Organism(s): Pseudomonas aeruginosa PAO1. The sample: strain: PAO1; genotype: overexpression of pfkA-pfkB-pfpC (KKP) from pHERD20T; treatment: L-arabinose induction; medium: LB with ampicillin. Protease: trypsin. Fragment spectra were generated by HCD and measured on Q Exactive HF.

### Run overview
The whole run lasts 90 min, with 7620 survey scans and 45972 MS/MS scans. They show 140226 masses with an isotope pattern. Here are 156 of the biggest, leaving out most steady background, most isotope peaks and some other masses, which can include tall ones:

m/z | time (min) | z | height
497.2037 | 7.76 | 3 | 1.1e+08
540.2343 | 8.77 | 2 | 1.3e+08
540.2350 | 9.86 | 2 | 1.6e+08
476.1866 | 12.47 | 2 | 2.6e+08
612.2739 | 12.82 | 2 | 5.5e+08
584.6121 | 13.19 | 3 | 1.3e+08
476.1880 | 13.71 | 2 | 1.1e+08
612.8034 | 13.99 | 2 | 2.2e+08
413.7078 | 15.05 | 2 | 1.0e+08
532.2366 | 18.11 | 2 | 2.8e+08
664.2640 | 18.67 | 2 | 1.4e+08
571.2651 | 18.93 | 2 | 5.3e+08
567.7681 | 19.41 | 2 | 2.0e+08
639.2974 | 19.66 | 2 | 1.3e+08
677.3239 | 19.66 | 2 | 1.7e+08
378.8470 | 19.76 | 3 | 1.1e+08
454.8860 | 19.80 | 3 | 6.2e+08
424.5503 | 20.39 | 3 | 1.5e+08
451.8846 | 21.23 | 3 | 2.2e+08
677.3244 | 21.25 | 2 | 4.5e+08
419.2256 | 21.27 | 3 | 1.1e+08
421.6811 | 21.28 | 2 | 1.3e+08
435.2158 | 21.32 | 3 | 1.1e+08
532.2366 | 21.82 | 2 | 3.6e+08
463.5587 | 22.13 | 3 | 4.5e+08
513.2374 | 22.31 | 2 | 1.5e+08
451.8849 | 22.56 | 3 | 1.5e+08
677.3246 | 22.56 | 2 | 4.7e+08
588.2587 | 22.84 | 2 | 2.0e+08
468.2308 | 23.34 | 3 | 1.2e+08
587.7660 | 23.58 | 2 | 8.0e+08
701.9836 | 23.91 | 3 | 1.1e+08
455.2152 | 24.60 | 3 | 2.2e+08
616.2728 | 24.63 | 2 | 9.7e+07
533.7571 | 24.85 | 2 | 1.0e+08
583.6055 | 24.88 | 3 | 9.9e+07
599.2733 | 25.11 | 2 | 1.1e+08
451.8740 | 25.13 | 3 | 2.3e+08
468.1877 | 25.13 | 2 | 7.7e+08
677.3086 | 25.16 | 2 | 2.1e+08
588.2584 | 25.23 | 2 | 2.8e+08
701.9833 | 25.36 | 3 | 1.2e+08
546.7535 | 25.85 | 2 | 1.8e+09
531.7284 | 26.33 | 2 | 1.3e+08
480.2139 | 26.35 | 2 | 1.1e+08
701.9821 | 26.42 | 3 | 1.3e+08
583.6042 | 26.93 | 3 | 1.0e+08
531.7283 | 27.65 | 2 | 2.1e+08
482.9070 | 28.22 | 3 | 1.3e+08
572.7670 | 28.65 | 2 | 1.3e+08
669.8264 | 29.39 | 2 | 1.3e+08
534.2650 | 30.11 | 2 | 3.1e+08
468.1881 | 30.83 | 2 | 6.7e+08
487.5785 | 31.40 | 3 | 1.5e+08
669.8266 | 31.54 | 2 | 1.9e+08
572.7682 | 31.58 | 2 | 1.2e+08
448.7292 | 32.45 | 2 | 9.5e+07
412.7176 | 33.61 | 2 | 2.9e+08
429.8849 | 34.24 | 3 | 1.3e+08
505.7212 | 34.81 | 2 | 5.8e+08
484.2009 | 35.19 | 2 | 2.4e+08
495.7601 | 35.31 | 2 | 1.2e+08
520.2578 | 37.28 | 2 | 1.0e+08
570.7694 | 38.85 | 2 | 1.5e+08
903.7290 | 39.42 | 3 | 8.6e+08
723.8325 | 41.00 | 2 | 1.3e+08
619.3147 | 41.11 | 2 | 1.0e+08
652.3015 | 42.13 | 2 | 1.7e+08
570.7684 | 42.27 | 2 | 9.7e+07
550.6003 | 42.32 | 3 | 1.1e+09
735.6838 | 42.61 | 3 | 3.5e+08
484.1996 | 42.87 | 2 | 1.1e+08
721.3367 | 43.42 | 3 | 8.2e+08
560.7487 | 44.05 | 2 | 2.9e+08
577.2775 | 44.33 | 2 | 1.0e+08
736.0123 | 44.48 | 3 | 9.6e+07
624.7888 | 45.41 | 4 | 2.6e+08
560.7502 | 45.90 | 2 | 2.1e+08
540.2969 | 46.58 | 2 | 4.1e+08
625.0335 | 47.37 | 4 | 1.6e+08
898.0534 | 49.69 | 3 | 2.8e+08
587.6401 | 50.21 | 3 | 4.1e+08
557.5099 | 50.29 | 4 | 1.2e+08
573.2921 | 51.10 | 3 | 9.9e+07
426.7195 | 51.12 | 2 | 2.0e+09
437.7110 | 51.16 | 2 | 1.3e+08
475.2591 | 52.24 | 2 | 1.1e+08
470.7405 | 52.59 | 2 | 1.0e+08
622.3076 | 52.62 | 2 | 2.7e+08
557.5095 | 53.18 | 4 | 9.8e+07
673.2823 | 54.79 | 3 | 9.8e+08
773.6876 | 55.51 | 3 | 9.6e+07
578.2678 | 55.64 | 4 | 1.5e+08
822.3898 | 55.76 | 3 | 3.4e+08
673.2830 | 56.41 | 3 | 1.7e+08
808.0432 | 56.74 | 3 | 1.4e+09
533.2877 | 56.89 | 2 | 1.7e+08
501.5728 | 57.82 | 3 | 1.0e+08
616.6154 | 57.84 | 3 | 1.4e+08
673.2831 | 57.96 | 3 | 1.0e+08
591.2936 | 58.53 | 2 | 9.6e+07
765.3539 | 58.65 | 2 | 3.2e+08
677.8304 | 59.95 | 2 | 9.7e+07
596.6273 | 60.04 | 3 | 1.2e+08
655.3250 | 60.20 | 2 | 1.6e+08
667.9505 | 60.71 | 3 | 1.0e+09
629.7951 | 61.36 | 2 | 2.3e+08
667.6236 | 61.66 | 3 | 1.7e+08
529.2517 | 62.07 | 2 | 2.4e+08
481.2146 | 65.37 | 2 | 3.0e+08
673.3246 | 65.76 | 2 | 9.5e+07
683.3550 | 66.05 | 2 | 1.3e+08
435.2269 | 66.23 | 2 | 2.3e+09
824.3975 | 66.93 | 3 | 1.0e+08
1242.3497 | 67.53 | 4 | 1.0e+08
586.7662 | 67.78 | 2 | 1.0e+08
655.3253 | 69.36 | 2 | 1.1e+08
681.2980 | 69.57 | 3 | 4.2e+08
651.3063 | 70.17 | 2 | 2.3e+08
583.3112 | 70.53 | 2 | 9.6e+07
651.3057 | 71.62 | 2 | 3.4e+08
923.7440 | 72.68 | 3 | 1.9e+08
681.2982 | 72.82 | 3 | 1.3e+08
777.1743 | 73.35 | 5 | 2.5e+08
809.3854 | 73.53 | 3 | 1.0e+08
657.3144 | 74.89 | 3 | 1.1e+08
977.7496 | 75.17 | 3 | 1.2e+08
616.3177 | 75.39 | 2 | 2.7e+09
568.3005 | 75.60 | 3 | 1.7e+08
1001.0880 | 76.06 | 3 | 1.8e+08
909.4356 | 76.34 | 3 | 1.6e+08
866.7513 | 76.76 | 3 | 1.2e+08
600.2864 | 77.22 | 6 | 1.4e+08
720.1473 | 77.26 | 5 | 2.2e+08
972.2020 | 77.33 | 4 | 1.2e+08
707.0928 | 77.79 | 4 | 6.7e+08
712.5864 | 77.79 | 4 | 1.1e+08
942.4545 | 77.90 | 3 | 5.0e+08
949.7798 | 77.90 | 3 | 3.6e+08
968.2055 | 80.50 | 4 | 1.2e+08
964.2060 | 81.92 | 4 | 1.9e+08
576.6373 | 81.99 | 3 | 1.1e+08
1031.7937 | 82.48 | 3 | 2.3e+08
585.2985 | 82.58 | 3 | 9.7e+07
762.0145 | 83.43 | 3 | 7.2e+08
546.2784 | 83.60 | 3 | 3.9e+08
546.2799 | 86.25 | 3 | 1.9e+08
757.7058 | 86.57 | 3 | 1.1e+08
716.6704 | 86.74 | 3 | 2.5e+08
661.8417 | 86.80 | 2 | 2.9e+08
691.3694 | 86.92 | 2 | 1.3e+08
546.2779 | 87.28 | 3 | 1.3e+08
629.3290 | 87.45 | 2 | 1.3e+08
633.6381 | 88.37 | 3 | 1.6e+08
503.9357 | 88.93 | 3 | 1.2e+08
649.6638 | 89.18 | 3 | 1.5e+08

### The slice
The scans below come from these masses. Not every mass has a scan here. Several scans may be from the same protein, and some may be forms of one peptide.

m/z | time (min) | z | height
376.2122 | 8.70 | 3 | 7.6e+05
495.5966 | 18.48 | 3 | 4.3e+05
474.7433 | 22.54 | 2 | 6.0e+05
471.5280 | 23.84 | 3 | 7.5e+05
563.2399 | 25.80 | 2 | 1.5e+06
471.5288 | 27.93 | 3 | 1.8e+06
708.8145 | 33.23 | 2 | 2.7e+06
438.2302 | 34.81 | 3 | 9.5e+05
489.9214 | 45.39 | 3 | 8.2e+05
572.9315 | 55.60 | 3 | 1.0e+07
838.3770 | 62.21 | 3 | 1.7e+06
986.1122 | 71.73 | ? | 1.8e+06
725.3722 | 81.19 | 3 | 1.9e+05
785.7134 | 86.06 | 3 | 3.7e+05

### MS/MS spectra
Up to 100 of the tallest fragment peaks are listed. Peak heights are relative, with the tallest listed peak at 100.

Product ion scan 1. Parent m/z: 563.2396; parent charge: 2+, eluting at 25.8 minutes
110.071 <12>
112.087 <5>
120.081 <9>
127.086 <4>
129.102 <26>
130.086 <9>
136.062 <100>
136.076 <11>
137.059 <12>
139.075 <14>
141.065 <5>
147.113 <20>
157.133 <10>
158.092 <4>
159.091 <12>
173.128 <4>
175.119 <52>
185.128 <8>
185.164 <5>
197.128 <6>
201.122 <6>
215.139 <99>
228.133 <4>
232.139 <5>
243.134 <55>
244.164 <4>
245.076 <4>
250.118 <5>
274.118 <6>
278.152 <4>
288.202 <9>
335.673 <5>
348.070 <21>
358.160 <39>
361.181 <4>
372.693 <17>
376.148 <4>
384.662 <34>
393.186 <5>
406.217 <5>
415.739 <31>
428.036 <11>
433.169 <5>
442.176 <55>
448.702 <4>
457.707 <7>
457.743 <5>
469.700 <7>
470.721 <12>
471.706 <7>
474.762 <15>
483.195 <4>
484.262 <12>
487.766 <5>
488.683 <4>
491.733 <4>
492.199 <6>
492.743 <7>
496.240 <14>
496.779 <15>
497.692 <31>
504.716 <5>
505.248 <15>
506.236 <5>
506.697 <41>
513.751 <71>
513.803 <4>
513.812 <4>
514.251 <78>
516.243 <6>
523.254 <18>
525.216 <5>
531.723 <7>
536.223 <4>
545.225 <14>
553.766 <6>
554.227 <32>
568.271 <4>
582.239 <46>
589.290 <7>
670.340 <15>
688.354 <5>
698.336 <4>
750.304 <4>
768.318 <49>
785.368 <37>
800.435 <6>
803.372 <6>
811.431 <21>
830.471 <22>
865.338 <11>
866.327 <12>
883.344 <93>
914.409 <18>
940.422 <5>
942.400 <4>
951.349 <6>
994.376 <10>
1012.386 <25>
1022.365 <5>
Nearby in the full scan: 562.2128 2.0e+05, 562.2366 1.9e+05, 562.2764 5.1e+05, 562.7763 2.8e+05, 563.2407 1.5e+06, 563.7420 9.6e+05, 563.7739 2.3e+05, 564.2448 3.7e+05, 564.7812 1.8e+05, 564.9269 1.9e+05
Possible sequences: no peptide assigned

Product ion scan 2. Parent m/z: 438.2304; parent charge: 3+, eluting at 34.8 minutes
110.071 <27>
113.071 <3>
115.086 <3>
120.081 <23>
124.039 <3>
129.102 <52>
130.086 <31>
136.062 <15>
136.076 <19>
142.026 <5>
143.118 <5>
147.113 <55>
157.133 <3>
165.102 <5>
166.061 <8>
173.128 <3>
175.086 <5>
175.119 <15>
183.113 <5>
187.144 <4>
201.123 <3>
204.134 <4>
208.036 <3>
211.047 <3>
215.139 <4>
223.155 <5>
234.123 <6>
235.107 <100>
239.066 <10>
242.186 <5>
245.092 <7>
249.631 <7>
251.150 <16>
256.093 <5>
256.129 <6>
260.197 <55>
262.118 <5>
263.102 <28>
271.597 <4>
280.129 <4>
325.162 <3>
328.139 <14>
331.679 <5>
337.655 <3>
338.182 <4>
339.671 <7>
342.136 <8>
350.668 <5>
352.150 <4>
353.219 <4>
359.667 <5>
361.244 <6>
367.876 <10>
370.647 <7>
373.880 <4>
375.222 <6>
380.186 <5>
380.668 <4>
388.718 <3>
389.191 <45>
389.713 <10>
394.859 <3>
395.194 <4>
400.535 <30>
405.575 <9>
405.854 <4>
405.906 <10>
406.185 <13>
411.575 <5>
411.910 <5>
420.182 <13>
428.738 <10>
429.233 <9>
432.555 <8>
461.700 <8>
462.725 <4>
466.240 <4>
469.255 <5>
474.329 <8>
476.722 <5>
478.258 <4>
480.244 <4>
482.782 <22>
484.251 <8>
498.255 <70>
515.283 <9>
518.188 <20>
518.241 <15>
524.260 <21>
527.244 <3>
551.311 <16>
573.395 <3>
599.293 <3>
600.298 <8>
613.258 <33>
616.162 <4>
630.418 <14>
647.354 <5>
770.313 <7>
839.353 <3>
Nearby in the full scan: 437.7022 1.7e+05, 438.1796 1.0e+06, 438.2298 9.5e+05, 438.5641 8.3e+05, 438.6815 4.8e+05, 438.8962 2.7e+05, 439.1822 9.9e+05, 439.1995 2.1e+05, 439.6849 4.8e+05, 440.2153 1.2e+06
Possible sequences: {"LHT[Phospho]NHGVITLK": "99%"}
Identified fragments: 110.071 = imm(H); 129.102 = y(1)-H2O; 130.086 = y(1)-NH3; 147.113 = y(1); 223.155 = a(2); 242.186 = y(2)-H2O; 251.150 = b(2); 260.197 = y(2); 342.136 = b(5)++; 361.244 = y(3); 370.647 = b(6)++; 400.535 = y(10)+++; 405.575 = parent-H3PO4+++; 405.906 = parent-H3PO4+++ isotope; 420.182 = b(7)++; 432.555 = parent-NH3+++; 474.329 = y(4); 476.722 = b(8)++; 478.258 = b(9)-H3PO4++; 482.782 = y(9)-H3PO4++; 518.241 = b(9)-H2O++; 527.244 = b(9)++; 551.311 = y(10)-H3PO4++; 573.395 = y(5); 600.298 = y(10)++; 630.418 = y(6); 839.353 = b(7)

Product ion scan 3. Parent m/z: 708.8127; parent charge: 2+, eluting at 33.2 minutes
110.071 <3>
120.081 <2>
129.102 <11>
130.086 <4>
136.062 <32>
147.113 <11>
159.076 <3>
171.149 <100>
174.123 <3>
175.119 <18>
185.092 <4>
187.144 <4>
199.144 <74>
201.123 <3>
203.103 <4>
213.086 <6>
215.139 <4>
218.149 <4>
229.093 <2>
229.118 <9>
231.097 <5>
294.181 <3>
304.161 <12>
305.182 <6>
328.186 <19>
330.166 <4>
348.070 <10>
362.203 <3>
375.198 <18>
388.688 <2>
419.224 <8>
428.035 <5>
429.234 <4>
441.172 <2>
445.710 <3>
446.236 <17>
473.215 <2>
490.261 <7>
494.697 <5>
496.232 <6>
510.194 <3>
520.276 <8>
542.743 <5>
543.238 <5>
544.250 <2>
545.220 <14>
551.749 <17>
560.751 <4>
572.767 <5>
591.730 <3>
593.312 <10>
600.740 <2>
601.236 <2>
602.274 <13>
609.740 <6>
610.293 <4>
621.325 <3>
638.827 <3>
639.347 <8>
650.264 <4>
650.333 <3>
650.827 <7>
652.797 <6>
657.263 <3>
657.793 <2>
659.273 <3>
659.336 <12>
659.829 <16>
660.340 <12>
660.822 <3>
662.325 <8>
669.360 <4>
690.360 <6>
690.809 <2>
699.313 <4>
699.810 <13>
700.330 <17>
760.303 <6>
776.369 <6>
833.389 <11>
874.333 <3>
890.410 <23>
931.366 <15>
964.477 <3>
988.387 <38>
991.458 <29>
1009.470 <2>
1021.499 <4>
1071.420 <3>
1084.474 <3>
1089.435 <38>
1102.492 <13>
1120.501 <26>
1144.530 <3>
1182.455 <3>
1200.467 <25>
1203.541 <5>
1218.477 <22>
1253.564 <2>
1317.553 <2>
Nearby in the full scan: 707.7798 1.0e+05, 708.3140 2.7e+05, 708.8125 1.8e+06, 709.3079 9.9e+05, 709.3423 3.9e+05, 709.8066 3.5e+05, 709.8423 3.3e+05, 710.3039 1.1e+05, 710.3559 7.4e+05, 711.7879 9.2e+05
Possible sequences: {"VVETGGNS[Phospho]FAAER": "99%"}
Identified fragments: 120.081 = imm(F); 159.076 = internal TG; 171.149 = a(2); 175.119 = y(1); 199.144 = b(2); 201.123 = internal VE-CO; 203.103 = internal ET-CO; 213.086 = internal ET-H2O; 229.093 = internal GGN; 229.118 = internal VE; 231.097 = internal ET; 304.161 = y(2); 328.186 = b(3); 330.166 = internal VET; 375.198 = y(3); 388.688 = y(7)-H3PO4++; 429.234 = b(4); 445.710 = y(9)-H3PO4++; 446.236 = y(4); 494.697 = y(9)++; 496.232 = y(10)-H3PO4++; 545.220 = y(10)++; 560.751 = y(11)-H3PO4++; 600.740 = y(11)-H2O++; 609.740 = y(11)++; 610.293 = y(12)-H3PO4++; 659.273 = y(12)++; 662.325 = y(6)-H3PO4; 699.810 = parent-H2O++; 760.303 = y(6); 776.369 = y(7)-H3PO4; 833.389 = y(8)-H3PO4; 890.410 = y(9)-H3PO4; 931.366 = y(8); 988.387 = y(9); 991.458 = y(10)-H3PO4; 1071.420 = y(10)-H2O; 1089.435 = y(10); 1120.501 = y(11)-H3PO4; 1144.530 = b(12)-H3PO4; 1200.467 = y(11)-H2O; 1218.477 = y(11); 1317.553 = y(12)

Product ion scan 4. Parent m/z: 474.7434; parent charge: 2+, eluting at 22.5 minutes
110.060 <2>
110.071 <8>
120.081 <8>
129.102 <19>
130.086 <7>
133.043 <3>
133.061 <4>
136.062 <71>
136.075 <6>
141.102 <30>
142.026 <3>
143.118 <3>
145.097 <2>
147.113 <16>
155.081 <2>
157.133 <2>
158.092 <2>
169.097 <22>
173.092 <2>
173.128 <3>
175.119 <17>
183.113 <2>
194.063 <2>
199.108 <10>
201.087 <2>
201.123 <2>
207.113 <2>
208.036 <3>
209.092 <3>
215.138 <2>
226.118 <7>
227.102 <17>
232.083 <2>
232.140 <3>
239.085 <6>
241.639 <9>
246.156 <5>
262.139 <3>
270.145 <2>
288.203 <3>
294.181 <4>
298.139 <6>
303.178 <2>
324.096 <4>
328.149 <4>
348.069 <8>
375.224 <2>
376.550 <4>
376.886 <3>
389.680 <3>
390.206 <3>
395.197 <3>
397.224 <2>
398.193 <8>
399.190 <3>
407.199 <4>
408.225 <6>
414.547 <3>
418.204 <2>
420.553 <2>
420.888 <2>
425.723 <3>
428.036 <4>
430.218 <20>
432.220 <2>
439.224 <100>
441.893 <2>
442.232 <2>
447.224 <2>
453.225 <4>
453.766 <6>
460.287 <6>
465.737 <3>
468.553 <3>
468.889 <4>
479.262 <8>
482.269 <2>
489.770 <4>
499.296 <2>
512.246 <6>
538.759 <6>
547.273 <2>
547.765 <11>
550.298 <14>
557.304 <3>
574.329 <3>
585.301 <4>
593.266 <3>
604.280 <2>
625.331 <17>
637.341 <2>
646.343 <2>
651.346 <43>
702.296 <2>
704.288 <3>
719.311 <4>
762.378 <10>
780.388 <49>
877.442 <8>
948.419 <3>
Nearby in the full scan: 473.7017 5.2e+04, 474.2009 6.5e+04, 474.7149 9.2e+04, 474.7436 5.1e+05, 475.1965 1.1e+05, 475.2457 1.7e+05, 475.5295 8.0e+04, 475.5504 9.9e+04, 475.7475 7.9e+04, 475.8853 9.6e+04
Possible sequences: {"APETAANFK": "99%"}
Identified fragments: 120.081 = imm(F); 129.102 = y(1)-H2O; 130.086 = y(1)-NH3; 141.102 = a(2); 145.097 = internal TA-CO; 147.113 = y(1); 155.081 = internal TA-H2O; 169.097 = b(2); 173.092 = internal TA; 199.108 = internal PE-CO; 209.092 = internal PE-H2O; 227.102 = internal PE; 270.145 = a(3); 294.181 = y(2); 298.139 = b(3); 328.149 = internal PET; 399.190 = b(4); 408.225 = y(3); 430.218 = y(8)-H2O++; 439.224 = y(8)++; 465.737 = parent-H2O++; 479.262 = y(4); 550.298 = y(5); 651.346 = y(6); 762.378 = y(7)-H2O; 780.388 = y(7); 877.442 = y(8)

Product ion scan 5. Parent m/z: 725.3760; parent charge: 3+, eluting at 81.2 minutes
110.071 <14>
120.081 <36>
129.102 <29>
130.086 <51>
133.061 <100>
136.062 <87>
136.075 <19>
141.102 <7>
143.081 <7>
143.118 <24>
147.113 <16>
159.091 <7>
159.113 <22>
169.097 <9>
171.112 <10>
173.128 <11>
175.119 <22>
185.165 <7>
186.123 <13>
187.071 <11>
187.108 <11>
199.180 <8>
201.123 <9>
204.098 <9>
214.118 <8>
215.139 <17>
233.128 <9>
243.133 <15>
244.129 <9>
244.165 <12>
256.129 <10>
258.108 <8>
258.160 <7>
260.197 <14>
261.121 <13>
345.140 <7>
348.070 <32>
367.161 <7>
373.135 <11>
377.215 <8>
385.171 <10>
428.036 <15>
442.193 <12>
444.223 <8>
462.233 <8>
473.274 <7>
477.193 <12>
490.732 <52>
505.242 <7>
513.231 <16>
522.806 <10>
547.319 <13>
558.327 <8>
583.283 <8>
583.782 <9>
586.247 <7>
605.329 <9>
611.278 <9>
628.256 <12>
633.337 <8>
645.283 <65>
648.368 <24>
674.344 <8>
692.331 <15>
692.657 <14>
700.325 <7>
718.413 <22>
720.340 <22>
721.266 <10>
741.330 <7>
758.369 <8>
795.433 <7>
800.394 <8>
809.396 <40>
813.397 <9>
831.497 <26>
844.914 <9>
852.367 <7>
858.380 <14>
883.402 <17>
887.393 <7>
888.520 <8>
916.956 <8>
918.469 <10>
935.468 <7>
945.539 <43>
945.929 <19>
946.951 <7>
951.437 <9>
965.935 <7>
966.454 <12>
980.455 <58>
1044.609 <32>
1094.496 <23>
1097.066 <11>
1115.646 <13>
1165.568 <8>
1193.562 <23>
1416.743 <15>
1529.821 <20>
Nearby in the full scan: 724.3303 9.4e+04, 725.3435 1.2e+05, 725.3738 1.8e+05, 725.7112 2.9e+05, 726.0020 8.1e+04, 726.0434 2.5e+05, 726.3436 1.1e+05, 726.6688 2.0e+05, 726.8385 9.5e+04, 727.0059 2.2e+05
Possible sequences: {"KLAEYLIGGVAADDLPASEGAN": "99%"}
Identified fragments: 133.061 = y(1); 136.075 = imm(Y); 187.071 = y(2)-NH3; 204.098 = y(2); 214.118 = internal GGV; 256.129 = internal PAS; 258.108 = internal AAD; 261.121 = y(3); 345.140 = internal ASEG; 373.135 = y(4)-NH3; 385.171 = internal PASE; 442.193 = internal PASEG; 473.274 = b(9)++; 477.193 = y(5); 513.231 = internal PASEGA; 522.806 = b(10)++; 558.327 = b(11)++; 605.329 = b(5); 628.256 = y(7)-NH3; 645.283 = y(7); 718.413 = b(6); 758.369 = y(8); 831.497 = b(7); 888.520 = b(8); 945.539 = b(9); 1044.609 = b(10); 1115.646 = b(11); 1416.743 = b(14); 1529.821 = b(15)

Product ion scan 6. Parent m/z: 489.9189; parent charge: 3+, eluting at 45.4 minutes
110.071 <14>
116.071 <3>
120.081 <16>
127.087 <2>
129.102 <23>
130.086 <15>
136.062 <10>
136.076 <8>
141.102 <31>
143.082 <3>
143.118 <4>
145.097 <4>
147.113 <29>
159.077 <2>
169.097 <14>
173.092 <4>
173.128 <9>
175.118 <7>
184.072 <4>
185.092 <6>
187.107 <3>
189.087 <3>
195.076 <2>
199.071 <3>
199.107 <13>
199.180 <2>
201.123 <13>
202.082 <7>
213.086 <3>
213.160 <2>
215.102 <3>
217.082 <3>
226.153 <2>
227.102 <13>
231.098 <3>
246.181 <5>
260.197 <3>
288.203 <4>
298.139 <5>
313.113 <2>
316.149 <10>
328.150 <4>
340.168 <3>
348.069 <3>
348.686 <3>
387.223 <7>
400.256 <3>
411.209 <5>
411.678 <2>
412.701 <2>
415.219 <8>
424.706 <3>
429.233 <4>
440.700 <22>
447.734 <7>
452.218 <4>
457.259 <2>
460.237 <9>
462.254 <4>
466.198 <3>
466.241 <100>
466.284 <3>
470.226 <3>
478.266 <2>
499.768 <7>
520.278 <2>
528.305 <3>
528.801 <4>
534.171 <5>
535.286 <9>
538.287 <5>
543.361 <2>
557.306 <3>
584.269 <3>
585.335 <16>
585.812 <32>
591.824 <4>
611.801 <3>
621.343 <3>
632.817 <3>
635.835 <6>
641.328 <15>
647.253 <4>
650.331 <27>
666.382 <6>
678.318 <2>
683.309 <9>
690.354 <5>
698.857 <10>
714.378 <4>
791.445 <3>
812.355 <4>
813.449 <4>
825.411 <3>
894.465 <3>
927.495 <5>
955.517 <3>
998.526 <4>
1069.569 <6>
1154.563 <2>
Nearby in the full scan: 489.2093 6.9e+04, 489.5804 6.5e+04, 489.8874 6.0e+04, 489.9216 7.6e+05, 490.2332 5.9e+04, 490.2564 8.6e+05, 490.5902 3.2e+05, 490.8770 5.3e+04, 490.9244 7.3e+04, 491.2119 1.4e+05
Against scan 4, this peptide measures about 519.26 Da heavier. The peaks in common include that scan's b(2), b(3) and y(1). Moved by the same mass, divided by the ion's charge: that scan's y(2) to 813.449 (y(6) here), y(3) to 927.495 (y(7) here), y(4) to 998.526 (y(8) here), y(5) to 1069.569 (y(9) here), y(8)++ to 698.857 (y(12)++ here).
Possible sequences: {"APETAANFKEYVK": "99%"}
Identified fragments: 120.081 = imm(F); 129.102 = y(1)-H2O; 130.086 = y(1)-NH3; 136.076 = imm(Y); 141.102 = a(2); 147.113 = y(1); 169.097 = b(2); 246.181 = y(2); 298.139 = b(3); 328.150 = internal PET; 452.218 = b(5)-H2O; 466.241 = y(12)+++; 470.226 = b(5); 499.768 = y(8)++; 520.278 = y(4)-H2O; 535.286 = y(9)++; 538.287 = y(4); 584.269 = internal PETAAN; 585.812 = y(10)++; 641.328 = y(11)-H2O++; 650.331 = y(11)++; 666.382 = y(5); 698.857 = y(12)++; 813.449 = y(6); 927.495 = y(7); 998.526 = y(8); 1069.569 = y(9)

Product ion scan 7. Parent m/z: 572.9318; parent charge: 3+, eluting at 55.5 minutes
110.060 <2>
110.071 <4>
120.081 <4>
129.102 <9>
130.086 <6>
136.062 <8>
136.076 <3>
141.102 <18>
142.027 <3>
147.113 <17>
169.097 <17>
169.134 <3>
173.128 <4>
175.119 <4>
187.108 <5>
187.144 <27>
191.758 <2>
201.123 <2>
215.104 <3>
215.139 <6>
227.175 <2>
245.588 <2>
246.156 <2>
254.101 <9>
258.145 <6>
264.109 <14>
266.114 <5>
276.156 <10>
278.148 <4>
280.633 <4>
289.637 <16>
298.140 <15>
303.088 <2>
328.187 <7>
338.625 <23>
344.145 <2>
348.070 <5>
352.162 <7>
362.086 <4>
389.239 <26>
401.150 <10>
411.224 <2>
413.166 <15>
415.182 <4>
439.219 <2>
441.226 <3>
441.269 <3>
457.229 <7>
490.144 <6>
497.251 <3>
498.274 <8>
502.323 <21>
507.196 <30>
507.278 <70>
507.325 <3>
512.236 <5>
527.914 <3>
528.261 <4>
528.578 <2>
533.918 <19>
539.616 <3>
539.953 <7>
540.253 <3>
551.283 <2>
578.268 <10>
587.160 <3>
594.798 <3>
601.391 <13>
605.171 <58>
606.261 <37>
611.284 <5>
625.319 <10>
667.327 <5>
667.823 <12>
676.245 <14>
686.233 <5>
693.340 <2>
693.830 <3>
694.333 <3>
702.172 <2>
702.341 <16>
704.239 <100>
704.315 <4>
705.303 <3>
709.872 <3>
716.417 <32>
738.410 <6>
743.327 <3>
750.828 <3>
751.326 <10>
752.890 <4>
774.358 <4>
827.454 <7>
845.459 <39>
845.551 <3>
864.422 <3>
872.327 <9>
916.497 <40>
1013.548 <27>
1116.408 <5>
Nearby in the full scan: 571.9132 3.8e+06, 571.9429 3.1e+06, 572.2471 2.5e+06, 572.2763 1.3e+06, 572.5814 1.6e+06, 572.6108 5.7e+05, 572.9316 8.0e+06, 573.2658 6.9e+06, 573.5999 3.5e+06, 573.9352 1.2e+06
Possible sequences: {"S[Phospho]GHQDVPAEDVIIEK": "99%"}
Identified fragments: 110.071 = imm(H); 129.102 = y(1)-H2O; 130.086 = y(1)-NH3; 141.102 = internal PA-CO; 147.113 = y(1); 169.097 = internal PA; 187.108 = internal DV-CO; 215.104 = internal DV; 227.175 = internal II; 254.101 = b(5)-H3PO4++; 258.145 = y(2)-H2O; 264.109 = b(3)-H3PO4; 276.156 = y(2); 298.140 = internal PAE; 303.088 = b(5)++; 328.187 = internal DVI; 344.145 = internal EDV; 352.162 = b(7)-H3PO4++; 362.086 = b(3); 389.239 = y(3); 401.150 = b(7)++; 413.166 = internal PAED; 415.182 = internal AEDV; 441.269 = internal DVII; 457.229 = internal EDVI; 490.144 = b(4); 498.274 = y(9)-H2O++; 502.323 = y(4); 507.196 = b(5)-H3PO4; 507.278 = y(9)++; 512.236 = internal PAEDV; 587.160 = b(5)-H2O; 601.391 = y(5); 605.171 = b(5); 606.261 = b(6)-H3PO4; 625.319 = internal PAEDVI; 676.245 = a(6); 686.233 = b(6)-H2O; 704.239 = b(6); 716.417 = y(6); 774.358 = b(8)-H3PO4; 827.454 = y(7)-H2O; 845.459 = y(7); 872.327 = b(8); 916.497 = y(8); 1013.548 = y(9); 1116.408 = b(10)

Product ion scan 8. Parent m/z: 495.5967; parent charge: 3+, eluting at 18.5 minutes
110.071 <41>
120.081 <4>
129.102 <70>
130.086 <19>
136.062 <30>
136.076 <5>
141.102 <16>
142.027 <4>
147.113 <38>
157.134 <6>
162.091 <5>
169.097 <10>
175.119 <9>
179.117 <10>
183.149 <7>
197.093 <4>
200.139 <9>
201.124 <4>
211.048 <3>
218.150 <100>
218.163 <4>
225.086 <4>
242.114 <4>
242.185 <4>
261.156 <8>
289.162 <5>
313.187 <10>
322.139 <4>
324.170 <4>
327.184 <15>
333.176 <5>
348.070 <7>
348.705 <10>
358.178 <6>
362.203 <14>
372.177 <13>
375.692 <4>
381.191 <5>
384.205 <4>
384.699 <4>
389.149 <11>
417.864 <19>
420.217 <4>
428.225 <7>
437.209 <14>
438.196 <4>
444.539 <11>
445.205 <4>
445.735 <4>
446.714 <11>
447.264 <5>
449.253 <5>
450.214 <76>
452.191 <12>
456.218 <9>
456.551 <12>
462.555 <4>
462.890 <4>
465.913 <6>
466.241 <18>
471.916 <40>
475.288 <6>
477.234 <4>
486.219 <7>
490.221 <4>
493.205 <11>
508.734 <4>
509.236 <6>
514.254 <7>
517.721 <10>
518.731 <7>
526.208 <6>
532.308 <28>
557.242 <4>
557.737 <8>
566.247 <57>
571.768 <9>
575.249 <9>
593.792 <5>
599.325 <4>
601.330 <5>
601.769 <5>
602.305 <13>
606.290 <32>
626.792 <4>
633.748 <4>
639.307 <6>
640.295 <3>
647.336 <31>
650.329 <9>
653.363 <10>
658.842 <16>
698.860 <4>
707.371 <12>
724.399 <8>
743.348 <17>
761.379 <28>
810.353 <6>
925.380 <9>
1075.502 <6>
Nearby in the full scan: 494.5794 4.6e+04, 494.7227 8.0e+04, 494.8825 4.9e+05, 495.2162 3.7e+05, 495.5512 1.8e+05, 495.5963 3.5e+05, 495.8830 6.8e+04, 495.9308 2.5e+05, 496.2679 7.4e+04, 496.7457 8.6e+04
Possible sequences: {"APIKNEANN[Deamidated]GLTNK": "99%"}
Identified fragments: 129.102 = y(1)-H2O; 130.086 = y(1)-NH3; 141.102 = a(2); 147.113 = y(1); 169.097 = b(2); 261.156 = y(2); 324.170 = y(6)++; 327.184 = b(6)++; 362.203 = y(3); 381.191 = y(7)++; 471.916 = y(13)+++; 475.288 = y(4); 477.234 = b(9)++; 532.308 = y(5); 593.792 = y(11)-NH3++; 602.305 = y(11)++; 647.336 = y(6); 650.329 = y(12)-NH3++; 653.363 = b(6); 658.842 = y(12)++; 698.860 = y(13)-NH3++; 707.371 = y(13)++; 724.399 = b(7); 761.379 = y(7); 1075.502 = y(10)

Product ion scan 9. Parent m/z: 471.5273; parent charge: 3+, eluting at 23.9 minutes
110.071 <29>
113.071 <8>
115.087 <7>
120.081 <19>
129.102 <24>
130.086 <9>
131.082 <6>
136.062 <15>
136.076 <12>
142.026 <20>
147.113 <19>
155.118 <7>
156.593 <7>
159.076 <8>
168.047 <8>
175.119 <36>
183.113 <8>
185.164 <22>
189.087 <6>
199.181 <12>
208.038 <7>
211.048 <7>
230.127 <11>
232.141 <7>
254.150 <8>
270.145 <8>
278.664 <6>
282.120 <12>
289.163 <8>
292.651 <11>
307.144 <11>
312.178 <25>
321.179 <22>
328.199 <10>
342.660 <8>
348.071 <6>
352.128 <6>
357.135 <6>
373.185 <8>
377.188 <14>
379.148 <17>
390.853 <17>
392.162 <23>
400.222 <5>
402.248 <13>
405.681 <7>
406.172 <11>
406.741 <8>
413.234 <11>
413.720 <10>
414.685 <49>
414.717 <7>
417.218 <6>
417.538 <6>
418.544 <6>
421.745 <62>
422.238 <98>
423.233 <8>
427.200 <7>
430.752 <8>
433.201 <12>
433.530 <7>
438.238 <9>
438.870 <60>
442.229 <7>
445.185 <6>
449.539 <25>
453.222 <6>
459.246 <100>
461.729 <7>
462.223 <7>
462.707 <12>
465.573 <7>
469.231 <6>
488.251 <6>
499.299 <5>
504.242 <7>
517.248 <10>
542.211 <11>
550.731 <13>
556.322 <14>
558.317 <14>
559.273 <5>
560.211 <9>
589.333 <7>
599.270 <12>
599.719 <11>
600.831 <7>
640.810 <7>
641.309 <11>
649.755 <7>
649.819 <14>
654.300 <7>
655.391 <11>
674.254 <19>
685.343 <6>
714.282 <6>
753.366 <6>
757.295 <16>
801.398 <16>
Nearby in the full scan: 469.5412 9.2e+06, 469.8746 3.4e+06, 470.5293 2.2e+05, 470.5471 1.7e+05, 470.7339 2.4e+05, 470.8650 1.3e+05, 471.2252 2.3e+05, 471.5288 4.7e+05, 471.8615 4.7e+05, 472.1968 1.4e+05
Possible sequences: {"SGHYDNT[Phospho]VFHR": "99%"}
Identified fragments: 110.071 = imm(H); 120.081 = imm(F); 136.076 = imm(Y); 156.593 = y(2)++; 175.119 = y(1); 230.127 = y(3)++; 282.120 = b(3); 312.178 = y(2); 321.179 = y(5)-H3PO4++; 379.148 = b(7)-H3PO4++; 438.870 = parent-H3PO4+++; 445.185 = b(4); 459.246 = y(3); 517.248 = y(8)-H3PO4++; 558.317 = y(4); 560.211 = b(5); 674.254 = b(6); 757.295 = b(7)-H3PO4

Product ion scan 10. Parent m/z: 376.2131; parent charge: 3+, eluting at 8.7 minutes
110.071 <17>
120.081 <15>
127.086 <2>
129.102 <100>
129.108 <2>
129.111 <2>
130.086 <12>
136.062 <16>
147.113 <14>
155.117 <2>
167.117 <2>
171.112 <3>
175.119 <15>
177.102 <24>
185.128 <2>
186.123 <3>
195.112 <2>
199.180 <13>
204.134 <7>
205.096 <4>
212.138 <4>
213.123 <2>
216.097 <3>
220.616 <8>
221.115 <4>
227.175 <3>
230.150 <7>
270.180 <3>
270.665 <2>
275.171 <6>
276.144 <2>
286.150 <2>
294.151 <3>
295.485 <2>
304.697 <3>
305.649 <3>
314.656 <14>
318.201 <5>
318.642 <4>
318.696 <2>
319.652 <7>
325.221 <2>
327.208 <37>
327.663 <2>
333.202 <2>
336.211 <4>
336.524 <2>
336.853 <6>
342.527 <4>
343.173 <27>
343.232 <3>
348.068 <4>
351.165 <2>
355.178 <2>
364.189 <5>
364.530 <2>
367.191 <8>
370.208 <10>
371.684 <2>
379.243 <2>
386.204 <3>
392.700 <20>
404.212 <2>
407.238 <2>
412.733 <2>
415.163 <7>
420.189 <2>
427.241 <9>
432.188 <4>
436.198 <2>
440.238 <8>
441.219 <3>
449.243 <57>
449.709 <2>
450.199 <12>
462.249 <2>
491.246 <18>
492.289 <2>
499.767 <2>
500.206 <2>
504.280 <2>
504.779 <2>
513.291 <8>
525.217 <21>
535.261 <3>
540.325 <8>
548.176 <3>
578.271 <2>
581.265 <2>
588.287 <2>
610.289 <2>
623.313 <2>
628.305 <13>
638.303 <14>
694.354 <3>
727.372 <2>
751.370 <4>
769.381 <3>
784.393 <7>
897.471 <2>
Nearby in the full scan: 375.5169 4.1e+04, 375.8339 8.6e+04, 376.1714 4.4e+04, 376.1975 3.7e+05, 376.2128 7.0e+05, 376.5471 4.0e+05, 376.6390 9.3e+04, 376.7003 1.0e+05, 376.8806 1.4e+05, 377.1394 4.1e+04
Possible sequences: {"TKLGVHSEAGK": "99%"}
Identified fragments: 110.071 = imm(H); 129.102 = y(1)-H2O; 130.086 = y(1)-NH3; 147.113 = y(1); 186.123 = y(2)-H2O; 204.134 = y(2); 212.138 = b(2)-H2O; 213.123 = b(2)-NH3; 230.150 = b(2); 270.180 = internal LGV; 275.171 = y(3); 305.649 = y(6)-H2O++; 314.656 = y(6)++; 318.696 = b(6)++; 325.221 = b(3)-H2O; 342.527 = y(10)+++; 343.232 = b(3); 364.189 = y(7)++; 370.208 = parent-H2O+++; 386.204 = y(4)-H2O; 392.700 = y(8)++; 404.212 = y(4); 407.238 = internal LGVH; 440.238 = y(9)-H2O++; 449.243 = y(9)++; 462.249 = b(9)++; 491.246 = y(5); 504.280 = y(10)-H2O++; 504.779 = y(10)-NH3++; 513.291 = y(10)++; 610.289 = y(6)-H2O; 628.305 = y(6); 727.372 = y(7); 784.393 = y(8); 897.471 = y(9)

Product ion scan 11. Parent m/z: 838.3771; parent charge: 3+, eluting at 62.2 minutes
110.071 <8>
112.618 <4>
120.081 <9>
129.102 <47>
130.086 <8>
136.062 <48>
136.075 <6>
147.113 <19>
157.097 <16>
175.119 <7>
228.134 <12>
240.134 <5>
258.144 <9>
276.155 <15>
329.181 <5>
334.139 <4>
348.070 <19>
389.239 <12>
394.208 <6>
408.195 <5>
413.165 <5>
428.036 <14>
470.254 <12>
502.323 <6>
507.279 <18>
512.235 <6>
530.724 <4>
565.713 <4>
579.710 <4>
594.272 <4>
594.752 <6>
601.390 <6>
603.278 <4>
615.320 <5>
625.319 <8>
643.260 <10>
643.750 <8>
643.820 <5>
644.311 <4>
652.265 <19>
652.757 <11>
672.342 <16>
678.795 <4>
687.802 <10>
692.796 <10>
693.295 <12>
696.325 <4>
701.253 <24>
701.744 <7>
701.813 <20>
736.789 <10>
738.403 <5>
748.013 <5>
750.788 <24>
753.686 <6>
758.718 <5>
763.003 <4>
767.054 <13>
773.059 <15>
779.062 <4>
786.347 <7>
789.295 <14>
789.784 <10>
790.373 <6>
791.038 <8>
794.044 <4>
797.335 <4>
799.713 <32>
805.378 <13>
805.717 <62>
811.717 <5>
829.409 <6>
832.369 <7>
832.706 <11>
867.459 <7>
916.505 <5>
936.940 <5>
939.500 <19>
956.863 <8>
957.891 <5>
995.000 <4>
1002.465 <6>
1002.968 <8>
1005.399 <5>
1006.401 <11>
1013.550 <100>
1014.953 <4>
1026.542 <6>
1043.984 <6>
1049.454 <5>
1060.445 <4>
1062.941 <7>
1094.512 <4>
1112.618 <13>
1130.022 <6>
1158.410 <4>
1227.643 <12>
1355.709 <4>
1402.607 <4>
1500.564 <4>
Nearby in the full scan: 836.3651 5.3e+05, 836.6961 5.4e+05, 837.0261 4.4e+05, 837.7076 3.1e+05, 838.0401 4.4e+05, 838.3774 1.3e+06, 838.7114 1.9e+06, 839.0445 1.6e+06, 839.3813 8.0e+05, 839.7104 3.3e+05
Compared with scan 7, the neutral mass is about 796.34 Da heavier. Recurring here: scan 7's y(1), y(2), y(3), y(4), y(5), y(8), y(9) and y(9)++. Moved by the same mass, divided by the ion's charge: scan 7's b(3) to 1158.410 (b(10) here), b(5)++ to 701.253 (b(12)++ here), b(6) to 1500.564 (b(13) here).
Possible sequences: {"GVATT[Phospho]MRS[Phospho]GHQDVPAEDVIIEK": "98%"}
Identified fragments: 110.071 = imm(H); 129.102 = a(2); 130.086 = y(1)-NH3; 147.113 = y(1); 157.097 = b(2); 228.134 = b(3); 258.144 = y(2)-H2O; 276.155 = y(2); 329.181 = b(4); 389.239 = y(3); 413.165 = internal PAED; 502.323 = y(4); 507.279 = y(9)++; 512.235 = internal PAEDV; 530.724 = b(10)-H3PO4++; 579.710 = b(10)++; 594.752 = b(11)-H3PO4++; 601.390 = y(5); 625.319 = internal PAEDVI; 652.265 = b(12)-H3PO4++; 701.253 = b(12)++; 750.788 = b(13)++; 786.347 = y(20)+++; 797.335 = b(7); 805.717 = parent-H3PO4+++; 832.369 = parent-H2O+++; 832.706 = parent-NH3+++; 916.505 = y(8); 936.940 = y(16)++; 956.863 = b(17)++; 1002.465 = y(17)++; 1002.968 = y(17)++ isotope; 1006.401 = b(18)++; 1013.550 = y(9); 1043.984 = y(18)-H3PO4++; 1060.445 = b(10)-H3PO4; 1062.941 = b(19)++; 1094.512 = y(19)-H3PO4++; 1112.618 = y(10); 1130.022 = y(20)-H3PO4++; 1158.410 = b(10); 1227.643 = y(11); 1355.709 = y(12); 1500.564 = b(13)

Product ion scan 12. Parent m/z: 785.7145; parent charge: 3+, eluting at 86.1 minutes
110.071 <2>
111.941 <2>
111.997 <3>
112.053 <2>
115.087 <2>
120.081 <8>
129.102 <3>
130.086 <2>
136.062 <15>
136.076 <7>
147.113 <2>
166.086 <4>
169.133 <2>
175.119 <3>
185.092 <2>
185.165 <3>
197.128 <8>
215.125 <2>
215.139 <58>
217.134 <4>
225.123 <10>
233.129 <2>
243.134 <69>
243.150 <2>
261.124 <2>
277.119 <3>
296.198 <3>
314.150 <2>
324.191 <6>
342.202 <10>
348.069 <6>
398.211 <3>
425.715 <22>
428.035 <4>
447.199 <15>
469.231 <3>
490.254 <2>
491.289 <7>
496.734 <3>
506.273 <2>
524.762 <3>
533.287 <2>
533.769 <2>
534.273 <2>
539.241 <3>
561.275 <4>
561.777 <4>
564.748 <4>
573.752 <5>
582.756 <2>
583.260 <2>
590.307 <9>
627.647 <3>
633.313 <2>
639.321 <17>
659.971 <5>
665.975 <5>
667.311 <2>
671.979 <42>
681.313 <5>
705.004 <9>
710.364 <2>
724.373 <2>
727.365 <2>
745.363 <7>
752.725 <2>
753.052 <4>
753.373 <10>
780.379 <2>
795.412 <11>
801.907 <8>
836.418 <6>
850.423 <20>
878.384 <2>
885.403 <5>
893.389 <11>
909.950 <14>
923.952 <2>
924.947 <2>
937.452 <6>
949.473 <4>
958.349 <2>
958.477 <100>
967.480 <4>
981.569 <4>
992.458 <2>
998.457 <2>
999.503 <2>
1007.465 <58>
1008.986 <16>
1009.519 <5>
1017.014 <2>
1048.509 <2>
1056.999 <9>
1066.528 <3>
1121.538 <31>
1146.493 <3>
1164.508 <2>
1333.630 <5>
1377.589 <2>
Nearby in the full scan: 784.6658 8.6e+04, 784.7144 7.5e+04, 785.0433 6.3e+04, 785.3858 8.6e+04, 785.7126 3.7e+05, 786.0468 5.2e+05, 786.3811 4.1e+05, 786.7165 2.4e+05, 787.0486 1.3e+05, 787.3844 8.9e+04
Possible sequences: {"EIVPFS[Phospho]LRPDPSSPYGMNIR": "99%"}
Identified fragments: 120.081 = imm(F); 136.076 = imm(Y); 169.133 = internal VP-CO; 175.119 = y(1); 185.092 = internal PS; 197.128 = internal VP; 215.139 = a(2); 225.123 = b(2)-H2O; 233.129 = internal PY-CO; 243.134 = b(2); 261.124 = internal PY; 324.191 = b(3)-H2O; 342.202 = b(3); 425.715 = y(7)++; 469.231 = y(8)++; 533.287 = y(4); 561.275 = y(10)++; 561.777 = y(10)++ isotope; 590.307 = y(5); 667.311 = y(12)++; 671.979 = y(17)+++; 681.313 = internal PFS[Phospho]LR; 705.004 = y(18)+++; 745.363 = y(13)++; 753.052 = parent-H3PO4+++; 753.373 = y(6); 801.907 = y(14)++; 836.418 = y(15)-H3PO4++; 850.423 = y(7); 885.403 = y(15)++; 909.950 = y(16)-H3PO4++; 937.452 = y(8); 958.477 = y(17)-H3PO4++; 998.457 = y(17)-H2O++; 1007.465 = y(17)++; 1056.999 = y(18)++; 1121.538 = y(10); 1333.630 = y(12)

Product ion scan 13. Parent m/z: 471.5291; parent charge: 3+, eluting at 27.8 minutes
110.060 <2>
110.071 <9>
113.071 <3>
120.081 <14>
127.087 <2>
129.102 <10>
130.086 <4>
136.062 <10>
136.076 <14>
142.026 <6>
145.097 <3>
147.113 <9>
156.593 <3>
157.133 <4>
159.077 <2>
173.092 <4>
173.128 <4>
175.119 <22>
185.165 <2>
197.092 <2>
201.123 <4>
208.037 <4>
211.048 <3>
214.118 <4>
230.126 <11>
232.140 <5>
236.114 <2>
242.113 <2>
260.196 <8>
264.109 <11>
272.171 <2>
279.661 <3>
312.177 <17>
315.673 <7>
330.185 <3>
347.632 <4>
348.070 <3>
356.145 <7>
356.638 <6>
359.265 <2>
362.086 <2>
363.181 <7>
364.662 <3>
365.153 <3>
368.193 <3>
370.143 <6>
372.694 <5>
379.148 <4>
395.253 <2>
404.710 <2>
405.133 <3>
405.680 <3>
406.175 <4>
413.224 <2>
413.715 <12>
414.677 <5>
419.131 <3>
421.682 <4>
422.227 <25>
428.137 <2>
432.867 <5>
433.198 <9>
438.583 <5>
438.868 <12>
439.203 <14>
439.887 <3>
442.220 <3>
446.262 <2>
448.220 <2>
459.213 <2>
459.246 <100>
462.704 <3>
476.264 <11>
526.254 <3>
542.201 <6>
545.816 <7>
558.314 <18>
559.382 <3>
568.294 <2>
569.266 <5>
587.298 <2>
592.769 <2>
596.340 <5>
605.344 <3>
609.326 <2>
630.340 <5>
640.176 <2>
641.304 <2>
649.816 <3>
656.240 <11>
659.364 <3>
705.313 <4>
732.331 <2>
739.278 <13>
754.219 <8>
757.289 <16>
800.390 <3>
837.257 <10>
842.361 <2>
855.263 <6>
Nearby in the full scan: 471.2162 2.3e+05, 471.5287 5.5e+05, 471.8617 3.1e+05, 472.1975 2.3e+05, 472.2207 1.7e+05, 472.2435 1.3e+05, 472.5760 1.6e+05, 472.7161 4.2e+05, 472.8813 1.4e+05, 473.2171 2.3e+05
The same precursor as scan 9, but 4 min later. A modification may sit on another residue here, which would move the fragments between the two sites. Shared peaks include that scan's y(1), y(2), y(2)++, y(3), y(3)++ and y(4).
Possible sequences: {"S[Phospho]GHYDNTVFHR": "99%"}
Identified fragments: 110.071 = imm(H); 120.081 = imm(F); 136.076 = imm(Y); 156.593 = y(2)++; 173.128 = internal TV-CO; 175.119 = y(1); 201.123 = internal TV; 230.126 = y(3)++; 264.109 = b(3)-H3PO4; 279.661 = y(4)++; 312.177 = y(2); 330.185 = y(5)++; 362.086 = b(3); 379.148 = b(7)-H3PO4++; 419.131 = b(7)-H2O++; 428.137 = b(7)++; 438.868 = parent-H3PO4+++; 439.203 = parent-H3PO4+++ isotope; 442.220 = y(3)-NH3; 459.246 = y(3); 526.254 = y(8)++; 542.201 = b(5)-H3PO4; 558.314 = y(4); 640.176 = b(5); 656.240 = b(6)-H3PO4; 659.364 = y(5); 754.219 = b(6); 757.289 = b(7)-H3PO4; 837.257 = b(7)-H2O; 855.263 = b(7)

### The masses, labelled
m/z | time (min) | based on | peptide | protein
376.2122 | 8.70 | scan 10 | TKLGVHSEAGK | arcA
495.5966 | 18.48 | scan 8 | APIKNEANN[Deamidated]GLTNK | ppiB
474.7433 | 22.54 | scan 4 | APETAANFK | ppiB
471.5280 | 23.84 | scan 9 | SGHYDNT[Phospho]VFHR | ppiB
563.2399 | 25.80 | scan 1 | unassigned | -
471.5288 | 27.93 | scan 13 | S[Phospho]GHYDNTVFHR | ppiB
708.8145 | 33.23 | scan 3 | VVETGGNS[Phospho]FAAER | arcA
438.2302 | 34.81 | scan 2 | LHT[Phospho]NHGVITLK | ppiB
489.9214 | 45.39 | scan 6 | APETAANFKEYVK | ppiB
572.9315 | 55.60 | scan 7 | S[Phospho]GHQDVPAEDVIIEK | ppiB
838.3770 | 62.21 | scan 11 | GVATT[Phospho]MRS[Phospho]GHQDVPAEDVIIEK | ppiB
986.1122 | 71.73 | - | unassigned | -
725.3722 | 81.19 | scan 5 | KLAEYLIGGVAADDLPASEGAN | arcA
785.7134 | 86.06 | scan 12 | EIVPFS[Phospho]LRPDPSSPYGMNIR | arcA

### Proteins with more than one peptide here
- Scans 2, 4, 6, 7, 8, 9, 11 and 13: 7 peptides of Peptidyl-prolyl cis-trans isomerase (ppiB, Q9I2U9). These scans cover residues 4-14, 20-43, 66-79 and 138-159 of its 165 residues.
- Scans 3, 5, 10 and 12: 4 peptides of Arginine deiminase (arcA, P13981). These scans cover residues 6-16, 118-139, 300-319 and 340-352 of its 418 residues.